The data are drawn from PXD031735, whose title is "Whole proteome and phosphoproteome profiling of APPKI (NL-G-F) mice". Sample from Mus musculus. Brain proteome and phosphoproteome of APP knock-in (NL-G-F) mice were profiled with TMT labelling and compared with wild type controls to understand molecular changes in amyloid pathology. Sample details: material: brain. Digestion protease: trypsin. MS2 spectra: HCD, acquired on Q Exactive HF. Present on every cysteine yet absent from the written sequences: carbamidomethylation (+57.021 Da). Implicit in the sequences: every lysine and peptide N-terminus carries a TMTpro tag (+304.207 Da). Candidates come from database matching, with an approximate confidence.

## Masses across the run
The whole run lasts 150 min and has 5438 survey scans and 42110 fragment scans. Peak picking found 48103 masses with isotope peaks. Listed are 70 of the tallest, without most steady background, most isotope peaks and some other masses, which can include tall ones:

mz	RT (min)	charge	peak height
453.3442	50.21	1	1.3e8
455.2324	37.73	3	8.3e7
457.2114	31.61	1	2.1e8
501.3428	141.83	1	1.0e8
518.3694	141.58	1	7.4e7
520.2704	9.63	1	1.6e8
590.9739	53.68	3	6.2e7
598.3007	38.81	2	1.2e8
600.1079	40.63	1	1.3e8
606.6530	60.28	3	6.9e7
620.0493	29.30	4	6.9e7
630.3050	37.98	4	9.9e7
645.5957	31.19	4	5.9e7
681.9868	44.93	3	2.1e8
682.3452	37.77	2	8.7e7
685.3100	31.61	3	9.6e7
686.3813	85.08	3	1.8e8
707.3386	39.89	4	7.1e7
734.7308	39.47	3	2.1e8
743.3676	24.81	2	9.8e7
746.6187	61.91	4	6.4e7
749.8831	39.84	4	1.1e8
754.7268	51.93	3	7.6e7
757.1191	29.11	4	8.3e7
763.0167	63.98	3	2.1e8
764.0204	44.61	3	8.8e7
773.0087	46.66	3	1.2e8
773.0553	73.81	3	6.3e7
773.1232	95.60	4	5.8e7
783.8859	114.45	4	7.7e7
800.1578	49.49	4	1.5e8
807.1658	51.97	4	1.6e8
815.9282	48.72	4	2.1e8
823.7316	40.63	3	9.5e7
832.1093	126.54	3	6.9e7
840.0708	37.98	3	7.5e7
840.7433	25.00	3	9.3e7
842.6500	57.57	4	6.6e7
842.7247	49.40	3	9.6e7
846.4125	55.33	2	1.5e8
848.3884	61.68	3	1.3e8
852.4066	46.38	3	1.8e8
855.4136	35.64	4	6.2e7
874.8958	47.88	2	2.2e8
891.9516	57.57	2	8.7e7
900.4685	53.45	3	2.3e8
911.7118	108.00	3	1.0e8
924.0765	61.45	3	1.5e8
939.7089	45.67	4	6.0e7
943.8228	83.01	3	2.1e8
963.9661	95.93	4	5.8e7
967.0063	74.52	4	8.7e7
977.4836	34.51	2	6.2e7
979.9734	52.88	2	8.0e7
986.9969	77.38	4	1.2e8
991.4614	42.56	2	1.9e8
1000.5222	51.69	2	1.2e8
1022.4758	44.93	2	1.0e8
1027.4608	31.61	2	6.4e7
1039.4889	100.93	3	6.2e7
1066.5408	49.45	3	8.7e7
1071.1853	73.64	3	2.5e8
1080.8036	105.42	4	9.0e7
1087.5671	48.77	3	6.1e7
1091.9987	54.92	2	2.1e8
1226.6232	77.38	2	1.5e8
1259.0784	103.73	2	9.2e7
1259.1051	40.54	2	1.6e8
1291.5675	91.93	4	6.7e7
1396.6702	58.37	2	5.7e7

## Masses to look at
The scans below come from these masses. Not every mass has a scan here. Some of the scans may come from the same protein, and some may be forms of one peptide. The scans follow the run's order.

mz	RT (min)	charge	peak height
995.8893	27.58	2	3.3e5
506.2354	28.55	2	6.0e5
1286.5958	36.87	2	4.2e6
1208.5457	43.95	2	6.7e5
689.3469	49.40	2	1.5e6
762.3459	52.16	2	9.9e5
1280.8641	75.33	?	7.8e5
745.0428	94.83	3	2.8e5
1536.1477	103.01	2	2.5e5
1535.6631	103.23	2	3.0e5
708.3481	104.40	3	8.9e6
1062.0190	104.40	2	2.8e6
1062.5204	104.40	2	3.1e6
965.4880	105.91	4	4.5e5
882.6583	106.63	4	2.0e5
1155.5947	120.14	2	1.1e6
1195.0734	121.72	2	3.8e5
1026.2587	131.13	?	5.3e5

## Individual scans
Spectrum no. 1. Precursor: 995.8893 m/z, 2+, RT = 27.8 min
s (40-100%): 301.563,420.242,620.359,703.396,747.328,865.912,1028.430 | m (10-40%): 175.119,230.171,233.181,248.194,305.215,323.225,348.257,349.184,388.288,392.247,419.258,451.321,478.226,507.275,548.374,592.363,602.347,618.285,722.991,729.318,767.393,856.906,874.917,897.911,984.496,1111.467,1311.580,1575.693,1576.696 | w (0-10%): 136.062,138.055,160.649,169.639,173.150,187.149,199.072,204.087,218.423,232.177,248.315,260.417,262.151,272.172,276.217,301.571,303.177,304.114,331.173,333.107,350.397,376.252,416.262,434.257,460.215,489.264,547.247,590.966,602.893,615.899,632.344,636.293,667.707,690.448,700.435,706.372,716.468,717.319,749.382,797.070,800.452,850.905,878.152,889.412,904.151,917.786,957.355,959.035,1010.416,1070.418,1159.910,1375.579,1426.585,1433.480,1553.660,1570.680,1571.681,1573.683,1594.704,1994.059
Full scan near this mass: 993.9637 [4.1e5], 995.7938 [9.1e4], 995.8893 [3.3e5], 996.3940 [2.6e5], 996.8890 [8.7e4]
Candidate: DSLM(ox)PS(ph)DEAS(ph)ESSR
Certainty: 0.98
What each peak is:
* 747.328 = y_7-H3PO4
* 420.242 = b_1
* 703.396 = b_4-CH4SO
* 620.359 = b_3
* 305.215 = intact tag
* 618.285 = y_6-H3PO4
* 349.184 = y_3
* 592.363 = a_3
* 175.119 = y_1
* 507.275 = b_2
* 767.393 = b_4
* 602.347 = b_3-H2O
* 478.226 = y_4
* 392.247 = a_1
* 547.247 = y_5-H3PO4
* 262.151 = y_2
* 489.264 = b_2-H2O
* 749.382 = b_4-H2O
* 460.215 = y_4-H2O
* 331.173 = y_3-H2O
* 304.114 = int ESS
* 800.452 = b_5-CH4SO

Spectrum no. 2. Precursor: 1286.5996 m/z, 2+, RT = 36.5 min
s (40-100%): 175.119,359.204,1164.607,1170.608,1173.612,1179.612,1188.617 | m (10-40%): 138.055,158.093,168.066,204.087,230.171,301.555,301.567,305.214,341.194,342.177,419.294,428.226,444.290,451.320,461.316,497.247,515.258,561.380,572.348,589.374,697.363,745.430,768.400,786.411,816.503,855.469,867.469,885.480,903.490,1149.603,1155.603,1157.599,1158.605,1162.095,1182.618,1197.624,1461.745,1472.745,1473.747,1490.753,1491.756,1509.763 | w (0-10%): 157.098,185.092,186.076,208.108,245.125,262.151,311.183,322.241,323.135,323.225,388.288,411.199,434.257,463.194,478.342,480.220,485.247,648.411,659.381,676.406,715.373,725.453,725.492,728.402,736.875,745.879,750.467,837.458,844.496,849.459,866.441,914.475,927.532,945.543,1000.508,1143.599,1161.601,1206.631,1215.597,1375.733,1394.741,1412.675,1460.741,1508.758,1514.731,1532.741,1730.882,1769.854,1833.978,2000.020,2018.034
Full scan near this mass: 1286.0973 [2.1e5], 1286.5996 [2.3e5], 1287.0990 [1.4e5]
Candidate: RQSS(ph)VTSQSQDVASLSS(ph)PSR at M+1
Certainty: 0.65
Alternatives: RQSSVT(ph)SQSQDVASLSS(ph)PSR at M+1 (prob. 0.15); RQSSVTS(ph)QSQDVASLSS(ph)PSR at M+1 (prob. 0.10)
The peaks do not settle the modification site.
What each peak is (first sequence):
* 359.204 = y_3
* 175.119 = y_1
* 885.480 = y_9-H3PO4
* 1491.756 = b_11-H3PO4 isotope
* 461.316 = b_1
* 745.430 = b_4-H3PO4
* 428.226 = y_4-H3PO4
* 1490.753 = b_11-H3PO4
* 786.411 = y_8-H3PO4
* 341.194 = y_3-H2O
* 158.093 = y_1-NH3
* 589.374 = b_2
* 515.258 = y_5-H3PO4
* 572.348 = b_2-NH3
* 305.214 = intact tag
* 561.380 = a_2
* 342.177 = y_3-NH3
* 844.496 = b_5-H3PO4
* 715.373 = y_7-H3PO4
* 745.879 = b_11-H3PO4^2
* 245.125 = y_2-NH3
* 1215.597 = y_12-H3PO4
* 1375.733 = b_10-H3PO4
* 262.151 = y_2
* 1000.508 = y_10-H3PO4
* 676.406 = b_3
* 945.543 = b_6-H3PO4
* 648.411 = a_3
* 659.381 = b_3-NH3

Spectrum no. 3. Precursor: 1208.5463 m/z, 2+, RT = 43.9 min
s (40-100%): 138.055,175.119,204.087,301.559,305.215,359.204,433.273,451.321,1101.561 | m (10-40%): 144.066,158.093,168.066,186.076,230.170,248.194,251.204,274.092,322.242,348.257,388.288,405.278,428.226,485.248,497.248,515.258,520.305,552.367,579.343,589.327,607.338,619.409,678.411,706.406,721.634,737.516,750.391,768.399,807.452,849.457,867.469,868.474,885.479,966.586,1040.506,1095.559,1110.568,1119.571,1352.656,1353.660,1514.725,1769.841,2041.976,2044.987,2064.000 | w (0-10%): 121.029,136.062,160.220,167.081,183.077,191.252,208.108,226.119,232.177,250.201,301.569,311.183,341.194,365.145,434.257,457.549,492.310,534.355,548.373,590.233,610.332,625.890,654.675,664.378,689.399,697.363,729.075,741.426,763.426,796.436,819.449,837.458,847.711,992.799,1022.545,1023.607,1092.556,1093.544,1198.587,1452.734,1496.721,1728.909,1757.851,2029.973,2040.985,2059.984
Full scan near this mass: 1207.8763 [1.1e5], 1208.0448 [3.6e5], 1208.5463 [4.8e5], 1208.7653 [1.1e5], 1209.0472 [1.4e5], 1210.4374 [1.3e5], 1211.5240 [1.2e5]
Candidate: QSSVTSQSQDVAS(ph)LSS(ph)PSR at M+1
Certainty: 0.55
Alternatives: QSSVTSQS(ph)QDVASLSS(ph)PSR at M+1 (prob. 0.30); something else (prob. 0.15)
The peaks do not settle the modification site.
What each peak is (first sequence):
* 359.204 = y_3
* 433.273 = b_1
* 305.215 = intact tag
* 175.119 = y_1
* 607.338 = b_3
* 706.406 = b_4
* 520.305 = b_2
* 428.226 = y_4-H3PO4
* 405.278 = a_1
* 1353.660 = b_10 isotope
* 515.258 = y_5-H3PO4
* 1352.656 = b_10
* 589.327 = b_3-H2O
* 807.452 = b_5
* 158.093 = y_1-NH3
* 579.343 = a_3
* 678.411 = a_4
* 341.194 = y_3-H2O
* 1092.556 = b_8-NH3
* 1022.545 = b_7
* 492.310 = a_2

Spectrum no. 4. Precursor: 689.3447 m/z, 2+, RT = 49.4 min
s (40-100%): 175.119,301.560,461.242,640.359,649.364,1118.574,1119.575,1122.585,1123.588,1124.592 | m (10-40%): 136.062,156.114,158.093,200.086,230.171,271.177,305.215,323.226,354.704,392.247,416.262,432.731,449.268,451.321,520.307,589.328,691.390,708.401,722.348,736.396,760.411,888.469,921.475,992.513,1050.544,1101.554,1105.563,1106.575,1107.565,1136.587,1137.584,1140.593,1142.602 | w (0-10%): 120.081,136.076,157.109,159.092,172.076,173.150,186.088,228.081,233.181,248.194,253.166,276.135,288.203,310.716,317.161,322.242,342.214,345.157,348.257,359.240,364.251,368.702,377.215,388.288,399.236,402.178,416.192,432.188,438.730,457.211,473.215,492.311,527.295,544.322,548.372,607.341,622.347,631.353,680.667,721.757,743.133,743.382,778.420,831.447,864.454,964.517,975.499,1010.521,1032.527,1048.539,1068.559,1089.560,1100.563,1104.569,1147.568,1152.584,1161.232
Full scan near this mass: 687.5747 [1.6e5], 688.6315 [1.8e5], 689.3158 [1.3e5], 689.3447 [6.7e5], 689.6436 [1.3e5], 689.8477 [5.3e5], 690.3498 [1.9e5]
Candidate: SGAS(ph)FQGALR
Certainty: 0.99
What each peak is:
* 640.359 = parent-H3PO4^2
* 175.119 = y_1
* 691.390 = y_6
* 589.328 = b_4-H3PO4
* 416.262 = y_4
* 392.247 = b_1
* 305.215 = intact tag
* 158.093 = y_1-NH3
* 736.396 = b_5-H3PO4
* 271.177 = y_2-NH3
* 520.307 = b_3
* 921.475 = b_7-H3PO4
* 888.469 = y_9-H3PO4
* 992.513 = b_8-H3PO4
* 449.268 = b_2
* 760.411 = y_7-H3PO4
* 864.454 = b_6-H3PO4
* 288.203 = y_2
* 364.251 = a_1
* 527.295 = y_5-NH3
* 544.322 = y_5
* 399.236 = y_4-NH3
* 359.240 = y_3
* 120.081 = imm. F
* 157.109 = y_1-H2O
* 492.311 = a_3
* 342.214 = y_3-NH3
* 831.447 = y_8-H3PO4

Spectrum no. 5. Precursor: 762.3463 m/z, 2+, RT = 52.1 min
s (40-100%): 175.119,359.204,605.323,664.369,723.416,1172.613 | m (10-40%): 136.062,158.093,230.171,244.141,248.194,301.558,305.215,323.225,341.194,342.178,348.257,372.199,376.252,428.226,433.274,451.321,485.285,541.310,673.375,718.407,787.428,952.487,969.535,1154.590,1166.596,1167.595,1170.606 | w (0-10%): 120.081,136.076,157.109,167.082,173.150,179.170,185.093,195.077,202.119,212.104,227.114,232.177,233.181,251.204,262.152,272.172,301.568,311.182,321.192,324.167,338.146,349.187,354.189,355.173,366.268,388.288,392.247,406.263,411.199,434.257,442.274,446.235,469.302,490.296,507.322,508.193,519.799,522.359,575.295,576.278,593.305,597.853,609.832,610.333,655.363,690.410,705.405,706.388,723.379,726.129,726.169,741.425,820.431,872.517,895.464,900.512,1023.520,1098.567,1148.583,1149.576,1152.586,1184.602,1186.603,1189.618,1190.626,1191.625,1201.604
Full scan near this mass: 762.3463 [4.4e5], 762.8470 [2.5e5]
Candidate: AGGDLS(ph)LS(ph)PSR
Certainty: 0.99
What each peak is:
* 359.204 = y_3
* 605.323 = b_4
* 175.119 = y_1
* 376.252 = b_1
* 348.257 = a_1
* 305.215 = intact tag
* 428.226 = y_4-H3PO4
* 541.310 = y_5-H3PO4
* 244.141 = y_2-H2O
* 718.407 = b_5
* 787.428 = b_6-H3PO4
* 341.194 = y_3-H2O
* 158.093 = y_1-NH3
* 433.274 = b_2
* 342.178 = y_3-NH3
* 411.199 = y_7-H3PO4^2
* 900.512 = b_7-H3PO4
* 262.152 = y_2
* 490.296 = b_3
* 690.410 = a_5
* 157.109 = y_1-H2O
* 508.193 = y_4-H2O

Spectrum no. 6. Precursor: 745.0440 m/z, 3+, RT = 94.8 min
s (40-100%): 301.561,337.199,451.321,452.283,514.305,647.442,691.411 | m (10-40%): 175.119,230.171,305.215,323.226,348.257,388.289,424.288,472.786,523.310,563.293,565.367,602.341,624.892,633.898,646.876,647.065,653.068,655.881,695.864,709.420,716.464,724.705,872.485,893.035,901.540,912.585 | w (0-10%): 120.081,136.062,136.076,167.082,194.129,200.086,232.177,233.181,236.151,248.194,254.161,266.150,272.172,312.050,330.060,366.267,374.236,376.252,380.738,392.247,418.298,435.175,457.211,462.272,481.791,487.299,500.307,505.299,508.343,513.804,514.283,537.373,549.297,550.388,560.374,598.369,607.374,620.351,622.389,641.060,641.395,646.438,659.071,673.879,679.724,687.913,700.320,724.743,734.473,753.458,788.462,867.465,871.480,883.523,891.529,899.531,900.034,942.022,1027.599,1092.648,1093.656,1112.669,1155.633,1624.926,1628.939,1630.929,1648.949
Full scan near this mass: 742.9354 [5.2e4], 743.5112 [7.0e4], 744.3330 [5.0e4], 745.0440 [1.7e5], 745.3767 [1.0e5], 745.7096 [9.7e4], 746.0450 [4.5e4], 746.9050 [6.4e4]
Candidate: FIGS(ph)PRT(ph)PVS(ph)PVK
Certainty: 0.95
What each peak is:
* 691.411 = b_4-H3PO4
* 451.321 = y_1
* 647.442 = y_3
* 452.283 = b_1
* 305.215 = intact tag
* 912.585 = y_6-H3PO4
* 716.464 = y_4-H3PO4
* 565.367 = b_2
* 424.288 = a_1
* 472.786 = b_6-H3PO4^2
* 563.293 = b_7-H3PO4^2
* 550.388 = y_2
* 622.389 = b_3
* 435.175 = int PRT(ph)
* 120.081 = imm. F
* 673.879 = y_9-H3PO4^2
* 537.373 = a_2
* 788.462 = b_5-H3PO4

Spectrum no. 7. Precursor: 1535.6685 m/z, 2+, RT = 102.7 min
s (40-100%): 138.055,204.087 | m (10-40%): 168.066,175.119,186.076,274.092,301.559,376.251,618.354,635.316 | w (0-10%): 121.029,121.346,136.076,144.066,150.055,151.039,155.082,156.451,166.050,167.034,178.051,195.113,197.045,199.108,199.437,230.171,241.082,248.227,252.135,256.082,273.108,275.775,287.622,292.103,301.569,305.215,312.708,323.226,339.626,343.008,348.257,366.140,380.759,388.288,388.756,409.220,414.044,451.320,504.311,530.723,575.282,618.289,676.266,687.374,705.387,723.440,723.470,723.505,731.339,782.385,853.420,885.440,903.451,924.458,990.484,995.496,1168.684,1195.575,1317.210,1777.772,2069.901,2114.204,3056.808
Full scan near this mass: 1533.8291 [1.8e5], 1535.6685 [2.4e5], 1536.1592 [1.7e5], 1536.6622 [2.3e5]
Candidate: AQNST(ph)DSAAEEEEEAEAAAFPEAYR
Certainty: 0.75
Alternatives: AQNS(ph)TDSAAEEEEEAEAAAFPEAYR (prob. 0.20)
The peaks do not settle the modification site.
What each peak is (first sequence):
* 635.316 = y_5
* 376.251 = b_1
* 175.119 = y_1
* 618.354 = b_3
* 995.496 = y_9
* 687.374 = b_4-H2O
* 409.220 = y_3
* 305.215 = intact tag
* 348.257 = a_1
* 504.311 = b_2
* 2069.901 = y_19
* 1195.575 = y_11
* 903.451 = b_6-H3PO4
* 136.076 = imm. Y
* 782.385 = y_6
* 618.289 = y_5-NH3
* 924.458 = y_8
* 853.420 = y_7
* 990.484 = b_7-H3PO4
* 1777.772 = b_14-H3PO4
* 705.387 = b_4

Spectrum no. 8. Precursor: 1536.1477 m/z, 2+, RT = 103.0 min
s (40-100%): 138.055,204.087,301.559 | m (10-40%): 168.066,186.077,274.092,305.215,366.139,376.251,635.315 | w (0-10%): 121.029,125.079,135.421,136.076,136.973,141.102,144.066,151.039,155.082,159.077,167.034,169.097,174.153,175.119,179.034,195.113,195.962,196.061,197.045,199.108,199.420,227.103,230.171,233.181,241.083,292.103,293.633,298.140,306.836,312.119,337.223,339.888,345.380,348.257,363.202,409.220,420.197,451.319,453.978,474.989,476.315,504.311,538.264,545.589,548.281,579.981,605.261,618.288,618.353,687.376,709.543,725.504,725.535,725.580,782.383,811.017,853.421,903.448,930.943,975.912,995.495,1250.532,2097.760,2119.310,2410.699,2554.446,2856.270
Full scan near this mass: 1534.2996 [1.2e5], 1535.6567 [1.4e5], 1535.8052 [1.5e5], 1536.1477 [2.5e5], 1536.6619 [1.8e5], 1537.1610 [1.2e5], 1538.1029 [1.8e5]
Candidate: AQNS(ph)TDSAAEEEEEAEAAAFPEAYR at M+1
Certainty: 0.70
Alternatives: AQNST(ph)DSAAEEEEEAEAAAFPEAYR at M+1 (prob. 0.15); AQNSTDS(ph)AAEEEEEAEAAAFPEAYR at M+1 (prob. 0.05)
The peaks do not settle the modification site.
What each peak is (first sequence):
* 635.315 = y_5
* 376.251 = b_1
* 305.215 = intact tag
* 348.257 = a_1
* 995.495 = y_9
* 175.119 = y_1
* 409.220 = y_3
* 504.311 = b_2
* 618.353 = b_3
* 136.076 = imm. Y
* 618.288 = y_5-NH3
* 903.448 = b_6-H3PO4
* 853.421 = y_7
* 687.376 = b_4-H3PO4
* 782.383 = y_6
* 476.315 = a_2
* 538.264 = y_4

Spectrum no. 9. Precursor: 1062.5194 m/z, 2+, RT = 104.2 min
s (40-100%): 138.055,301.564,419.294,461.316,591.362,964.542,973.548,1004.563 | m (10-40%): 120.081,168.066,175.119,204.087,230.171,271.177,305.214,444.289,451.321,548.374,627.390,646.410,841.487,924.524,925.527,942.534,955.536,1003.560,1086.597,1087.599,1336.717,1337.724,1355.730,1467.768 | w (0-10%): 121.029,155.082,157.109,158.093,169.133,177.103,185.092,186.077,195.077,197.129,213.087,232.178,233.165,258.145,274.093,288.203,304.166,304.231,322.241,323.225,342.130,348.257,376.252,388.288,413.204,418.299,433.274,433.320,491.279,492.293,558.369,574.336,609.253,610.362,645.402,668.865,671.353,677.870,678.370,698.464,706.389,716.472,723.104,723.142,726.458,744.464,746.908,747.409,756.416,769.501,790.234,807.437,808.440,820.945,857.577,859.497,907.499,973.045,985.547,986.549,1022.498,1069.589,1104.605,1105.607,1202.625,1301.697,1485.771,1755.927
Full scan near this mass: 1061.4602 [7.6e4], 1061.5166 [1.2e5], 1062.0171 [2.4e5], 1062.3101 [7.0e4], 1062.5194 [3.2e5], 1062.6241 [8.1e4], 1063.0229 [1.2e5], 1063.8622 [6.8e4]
Candidate: RPS(ph)VDT(ph)PVTDVGFLR at M+1
Certainty: 0.98
What each peak is:
* 591.362 = y_5
* 461.316 = b_1
* 1004.563 = y_9 isotope
* 1003.560 = y_9
* 841.487 = b_5-H3PO4
* 175.119 = y_1
* 1087.599 = y_10-H3PO4 isotope
* 627.390 = b_3-H3PO4
* 305.214 = intact tag
* 120.081 = imm. F
* 1086.597 = y_10-H3PO4
* 271.177 = y_2-NH3
* 304.166 = int VGF
* 726.458 = b_4-H3PO4
* 986.549 = y_9-H2O isotope
* 492.293 = y_4
* 985.547 = y_9-H2O
* 158.093 = y_1-NH3
* 1022.498 = b_6-H3PO4
* 706.389 = y_6
* 574.336 = y_5-NH3
* 558.369 = b_2
* 413.204 = int PVTD
* 157.109 = y_1-H2O
* 433.320 = a_1
* 288.203 = y_2
* 808.440 = y_7 isotope
* 807.437 = y_7

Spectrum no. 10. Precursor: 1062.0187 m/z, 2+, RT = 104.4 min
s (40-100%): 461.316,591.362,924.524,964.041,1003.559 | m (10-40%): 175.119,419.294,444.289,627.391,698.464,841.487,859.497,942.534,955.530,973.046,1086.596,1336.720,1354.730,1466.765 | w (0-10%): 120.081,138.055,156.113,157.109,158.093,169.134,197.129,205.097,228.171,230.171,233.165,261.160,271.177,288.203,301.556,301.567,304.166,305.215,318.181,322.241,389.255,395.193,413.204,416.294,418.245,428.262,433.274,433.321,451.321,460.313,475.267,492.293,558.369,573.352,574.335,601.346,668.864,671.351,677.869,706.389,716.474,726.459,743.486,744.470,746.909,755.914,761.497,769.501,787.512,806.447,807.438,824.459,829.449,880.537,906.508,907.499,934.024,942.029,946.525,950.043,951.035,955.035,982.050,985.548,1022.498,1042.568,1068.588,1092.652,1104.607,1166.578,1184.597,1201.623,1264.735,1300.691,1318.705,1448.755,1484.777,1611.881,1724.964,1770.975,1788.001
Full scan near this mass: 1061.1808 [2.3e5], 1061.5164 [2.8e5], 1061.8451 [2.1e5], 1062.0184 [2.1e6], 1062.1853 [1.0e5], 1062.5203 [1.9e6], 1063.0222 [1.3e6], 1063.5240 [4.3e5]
Candidate: RPS(ph)VDT(ph)PVTDVGFLR
Certainty: 0.99
What each peak is:
* 591.362 = y_5
* 1003.559 = y_9
* 461.316 = b_1
* 841.487 = b_5-H3PO4
* 175.119 = y_1
* 1086.596 = y_10-H3PO4
* 627.391 = b_3-H3PO4
* 492.293 = y_4
* 726.459 = b_4-H3PO4
* 985.548 = y_9-H2O
* 120.081 = imm. F
* 304.166 = int VGF
* 271.177 = y_2-NH3
* 413.204 = int PVTD
* 706.389 = y_6
* 305.215 = intact tag
* 574.335 = y_5-NH3
* 807.438 = y_7
* 1201.623 = y_11-H3PO4
* 158.093 = y_1-NH3
* 433.321 = a_1
* 288.203 = y_2
* 475.267 = y_4-NH3
* 157.109 = y_1-H2O
* 169.134 = int PV-CO
* 1022.498 = b_6-H3PO4
* 906.508 = y_8
* 233.165 = int FL-CO
* 1300.691 = y_12-H3PO4
* 418.245 = y_3-NH3
* 197.129 = int PV
* 558.369 = b_2
* 318.181 = int GFL
* 261.160 = int FL
* 205.097 = int GF

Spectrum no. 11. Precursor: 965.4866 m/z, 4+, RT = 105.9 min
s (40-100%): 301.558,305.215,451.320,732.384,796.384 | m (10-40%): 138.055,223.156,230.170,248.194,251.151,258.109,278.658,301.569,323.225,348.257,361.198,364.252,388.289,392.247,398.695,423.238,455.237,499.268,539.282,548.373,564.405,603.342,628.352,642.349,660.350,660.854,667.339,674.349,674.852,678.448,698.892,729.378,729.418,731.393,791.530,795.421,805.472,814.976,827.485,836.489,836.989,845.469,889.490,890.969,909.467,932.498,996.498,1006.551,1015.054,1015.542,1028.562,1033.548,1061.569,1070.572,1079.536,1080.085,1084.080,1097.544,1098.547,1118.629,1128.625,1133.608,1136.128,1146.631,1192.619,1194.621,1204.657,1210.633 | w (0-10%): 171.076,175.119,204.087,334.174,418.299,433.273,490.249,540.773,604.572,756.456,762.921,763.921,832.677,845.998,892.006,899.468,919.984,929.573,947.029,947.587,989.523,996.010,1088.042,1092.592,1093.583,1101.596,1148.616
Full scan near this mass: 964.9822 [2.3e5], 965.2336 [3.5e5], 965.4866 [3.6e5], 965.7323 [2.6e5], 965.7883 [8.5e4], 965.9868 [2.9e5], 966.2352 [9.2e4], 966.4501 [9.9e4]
Candidate: SM(ox)QELSTLHIQGSEQPSLTTS(ph)RSS(ph)LNLK at M+2
Certainty: 0.10
Alternatives: SM(ox)QELSTLHIQGSEQPSLTTS(ph)RS(ph)SLNLK at M+2 (prob. 0.10); SM(ox)QELSTLHIQGSEQPSLTT(ph)SRSS(ph)LNLK at M+2 (prob. 0.05); SM(ox)QELSTLHIQGSEQPSLTT(ph)SRS(ph)SLNLK at M+2 (prob. 0.05); something else (prob. 0.70)
The peaks do not settle the modification site.
What each peak is (first sequence):
* 451.320 = y_1
* 796.384 = b_4
* 732.384 = b_4-CH4SO
* 305.215 = intact tag
* 674.852 = b_9^2 isotope
* 845.469 = b_5-CH4SO
* 1210.633 = b_8
* 564.405 = y_2
* 392.247 = b_1
* 1079.536 = b_7-H2O
* 674.349 = b_9^2
* 996.498 = b_6
* 678.448 = y_3
* 539.282 = b_2
* 1033.548 = b_7-CH4SO
* 1192.619 = b_8-H2O
* 932.498 = b_6-CH4SO
* 1146.631 = b_8-CH4SO
* 603.342 = b_3-CH4SO
* 909.467 = b_5
* 1098.547 = b_7 isotope
* 1097.544 = b_7
* 791.530 = y_4
* 667.339 = b_3
* 364.252 = a_1
* 947.587 = y_6-H3PO4

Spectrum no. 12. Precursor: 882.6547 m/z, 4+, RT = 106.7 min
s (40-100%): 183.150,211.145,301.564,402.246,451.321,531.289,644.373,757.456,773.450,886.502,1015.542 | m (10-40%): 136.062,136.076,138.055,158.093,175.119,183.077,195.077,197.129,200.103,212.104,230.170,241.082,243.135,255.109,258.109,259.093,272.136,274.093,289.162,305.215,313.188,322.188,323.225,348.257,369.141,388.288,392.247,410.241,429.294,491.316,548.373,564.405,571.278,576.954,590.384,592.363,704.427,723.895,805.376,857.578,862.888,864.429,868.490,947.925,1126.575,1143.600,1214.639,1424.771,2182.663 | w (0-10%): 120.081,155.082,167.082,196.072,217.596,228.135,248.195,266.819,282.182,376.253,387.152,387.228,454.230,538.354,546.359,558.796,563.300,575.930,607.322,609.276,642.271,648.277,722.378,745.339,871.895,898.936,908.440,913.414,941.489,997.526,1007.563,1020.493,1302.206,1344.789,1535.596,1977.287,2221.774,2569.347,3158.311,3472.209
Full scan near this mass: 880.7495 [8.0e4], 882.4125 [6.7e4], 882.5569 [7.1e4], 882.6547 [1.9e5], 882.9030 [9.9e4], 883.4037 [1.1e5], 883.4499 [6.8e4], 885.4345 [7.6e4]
Candidate: SVVNS(ph)PHHS(ph)TQSDTCPLAQEEILEINR at M+2
Certainty: 0.50
Alternatives: SVVNS(ph)PHHST(ph)QSDTCPLAQEEILEINR at M+2 (prob. 0.20); SVVNS(ph)PHHSTQS(ph)DTCPLAQEEILEINR at M+2 (prob. 0.20)
The peaks do not settle the modification site.
What each peak is (first sequence):
* 531.289 = y_4
* 644.373 = y_5
* 402.246 = y_3
* 1015.542 = y_8
* 757.456 = y_6
* 773.450 = b_5-H3PO4
* 886.502 = y_7
* 392.247 = b_1
* 289.162 = y_2
* 305.215 = intact tag
* 175.119 = y_1
* 491.316 = b_2
* 590.384 = b_3
* 272.136 = y_2-NH3
* 1214.639 = y_10
* 704.427 = b_4
* 1143.600 = y_9
* 868.490 = y_7-H2O
* 369.141 = int QEE-H2O
* 1126.575 = y_9-NH3
* 1424.771 = y_12
* 410.241 = int PLAQ
* 158.093 = y_1-NH3
* 313.188 = int VVN
* 387.152 = int QEE
* 1007.563 = b_7-H3PO4
* 563.300 = y_9-H2O^2
* 871.895 = b_13-H3PO4^2
* 997.526 = y_8-H2O
* 282.182 = int PLA

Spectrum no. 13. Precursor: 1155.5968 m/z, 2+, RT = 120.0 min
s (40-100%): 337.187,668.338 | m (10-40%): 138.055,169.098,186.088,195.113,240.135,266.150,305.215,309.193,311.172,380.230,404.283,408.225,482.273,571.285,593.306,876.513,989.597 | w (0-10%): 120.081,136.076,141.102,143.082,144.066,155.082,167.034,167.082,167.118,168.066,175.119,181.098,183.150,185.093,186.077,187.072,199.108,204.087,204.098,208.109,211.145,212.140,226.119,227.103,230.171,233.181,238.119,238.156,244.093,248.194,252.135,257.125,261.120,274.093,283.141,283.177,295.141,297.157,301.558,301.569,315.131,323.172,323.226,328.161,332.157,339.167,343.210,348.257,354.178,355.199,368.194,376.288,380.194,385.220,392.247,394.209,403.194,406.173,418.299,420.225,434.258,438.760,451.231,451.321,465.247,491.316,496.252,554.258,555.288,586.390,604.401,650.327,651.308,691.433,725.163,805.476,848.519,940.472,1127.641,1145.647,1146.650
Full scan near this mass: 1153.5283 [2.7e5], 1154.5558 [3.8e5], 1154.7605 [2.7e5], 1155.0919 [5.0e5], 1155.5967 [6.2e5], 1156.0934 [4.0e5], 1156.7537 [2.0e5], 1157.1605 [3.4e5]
Candidate: VSLSNALSS(ph)PTSLPPAAAGQG at M+1
Certainty: 0.45
Alternatives: VSLSNALSSPTS(ph)LPPAAAGQG at M+1 (prob. 0.35); VSLSNALSSPT(ph)SLPPAAAGQG at M+1 (prob. 0.10); VSLSNALS(ph)SPTSLPPAAAGQG at M+1 (prob. 0.05)
The peaks do not settle the modification site.
What each peak is (first sequence):
* 668.338 = y_8
* 337.187 = int PPAA
* 266.150 = int PPA
* 408.225 = int PPAAA
* 240.135 = int PAA
* 404.283 = b_1
* 876.513 = b_6
* 571.285 = y_7
* 311.172 = int PAAA
* 989.597 = b_7
* 186.088 = y_2-H2O
* 305.215 = intact tag
* 805.476 = b_5
* 491.316 = b_2
* 465.247 = int PPAAAG
* 244.093 = y_3-NH3
* 604.401 = b_3
* 376.288 = a_1
* 187.072 = y_2-NH3
* 496.252 = int PAAAGQ
* 261.120 = y_3
* 368.194 = int PAAAG
* 651.308 = y_8-NH3
* 328.161 = int AAGQ
* 204.098 = y_2
* 691.433 = b_4
* 257.125 = int AGQ
* 403.194 = y_5
* 586.390 = b_3-H2O
* 1146.650 = b_9-H3PO4 isotope
* 332.157 = y_4
* 554.258 = y_7-NH3
* 1145.647 = b_9-H3PO4
* 315.131 = y_4-NH3
* 848.519 = a_6

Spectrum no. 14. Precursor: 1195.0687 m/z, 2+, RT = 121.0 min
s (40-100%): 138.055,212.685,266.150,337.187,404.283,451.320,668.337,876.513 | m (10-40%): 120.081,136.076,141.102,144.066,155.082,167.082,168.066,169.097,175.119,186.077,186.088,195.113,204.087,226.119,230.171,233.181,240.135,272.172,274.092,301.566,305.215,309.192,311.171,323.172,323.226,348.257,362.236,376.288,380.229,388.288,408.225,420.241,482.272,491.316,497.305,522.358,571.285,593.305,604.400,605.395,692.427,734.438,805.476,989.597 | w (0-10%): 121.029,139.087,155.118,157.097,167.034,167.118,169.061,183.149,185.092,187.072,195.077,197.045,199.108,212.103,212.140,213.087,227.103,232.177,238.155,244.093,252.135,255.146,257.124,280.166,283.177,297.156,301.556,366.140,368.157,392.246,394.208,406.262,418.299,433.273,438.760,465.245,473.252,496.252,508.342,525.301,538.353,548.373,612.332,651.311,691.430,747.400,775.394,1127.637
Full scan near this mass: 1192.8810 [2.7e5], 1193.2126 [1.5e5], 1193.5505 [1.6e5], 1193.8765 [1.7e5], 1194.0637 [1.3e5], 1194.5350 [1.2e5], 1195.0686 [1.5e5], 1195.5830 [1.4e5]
Candidate: VSLSNALS(ph)S(ph)PTSLPPAAAGQG
Certainty: 0.35
Alternatives: VSLSNALSS(ph)PTS(ph)LPPAAAGQG (prob. 0.30); VSLSNALSS(ph)PT(ph)SLPPAAAGQG (prob. 0.15); VSLSNALS(ph)SPTS(ph)LPPAAAGQG (prob. 0.05); something else (prob. 0.15)
The peaks do not settle the modification site.
What each peak is (first sequence):
* 668.337 = y_8
* 404.283 = b_1
* 337.187 = int PPAA
* 876.513 = b_6
* 266.150 = int PPA
* 305.215 = intact tag
* 989.597 = b_7
* 408.225 = int PPAAA
* 376.288 = a_1
* 240.135 = int PAA
* 571.285 = y_7
* 186.088 = y_2-H2O
* 805.476 = b_5
* 604.400 = b_3
* 491.316 = b_2
* 311.171 = int PAAA
* 187.072 = y_2-NH3
* 244.093 = y_3-NH3
* 257.124 = int AGQ
* 691.430 = b_4
* 496.252 = int PAAAGQ
* 465.245 = int PPAAAG
* 651.311 = y_8-NH3

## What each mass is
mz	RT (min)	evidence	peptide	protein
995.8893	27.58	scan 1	DSLM(ox)PS(ph)DEAS(ph)ESSR	Cacnb3
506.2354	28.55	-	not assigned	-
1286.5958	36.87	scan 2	RQSS(ph)VTSQSQDVASLSS(ph)PSR at M+1 (site uncertain)	Atp2b2
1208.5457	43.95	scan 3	QSSVTSQSQDVAS(ph)LSS(ph)PSR at M+1 (site uncertain)	Atp2b2
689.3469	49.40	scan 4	SGAS(ph)FQGALR	Atp2b2
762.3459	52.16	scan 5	AGGDLS(ph)LS(ph)PSR	Begain
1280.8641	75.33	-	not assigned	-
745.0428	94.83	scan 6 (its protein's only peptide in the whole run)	FIGS(ph)PRT(ph)PVS(ph)PVK	Rps6kb1 (rests on one peptide)
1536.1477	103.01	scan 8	AQNS(ph)TDSAAEEEEEAEAAAFPEAYR at M+1 (site uncertain)	Begain
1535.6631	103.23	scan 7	AQNST(ph)DSAAEEEEEAEAAAFPEAYR (site uncertain)	Begain
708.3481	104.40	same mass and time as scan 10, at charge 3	RPS(ph)VDT(ph)PVTDVGFLR	Begain
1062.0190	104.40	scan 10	RPS(ph)VDT(ph)PVTDVGFLR	Begain
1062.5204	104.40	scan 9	RPS(ph)VDT(ph)PVTDVGFLR at M+1	Begain
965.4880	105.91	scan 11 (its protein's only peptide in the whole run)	SM(ox)QELSTLHIQGSEQPSLTTS(ph)RSS(ph)LNLK at M+2 (only a guess)	Kcnd3, if the peptide is right (rests on one peptide)
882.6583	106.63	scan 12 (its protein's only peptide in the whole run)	SVVNS(ph)PHHS(ph)TQSDTCPLAQEEILEINR at M+2 (site uncertain)	Kcnc1 (rests on one peptide)
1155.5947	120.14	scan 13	VSLSNALSS(ph)PTSLPPAAAGQG at M+1 (site uncertain)	Atp2b2
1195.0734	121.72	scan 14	VSLSNALS(ph)S(ph)PTSLPPAAAGQG (site uncertain)	Atp2b2
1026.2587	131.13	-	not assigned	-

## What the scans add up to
- Scans 2, 3, 4, 13 and 14: 4 peptides of Calcium-transporting ATPase (Atp2b2, S4R1C4). These scans cover residues 1104-1154 of its 1154 residues.
- Scans 5, 7, 8, 9 and 10: 3 peptides of Brain-enriched guanylate kinase-associated protein (Begain, Q68EF6). These scans cover residues 244-283 and 503-513 of its 600 residues.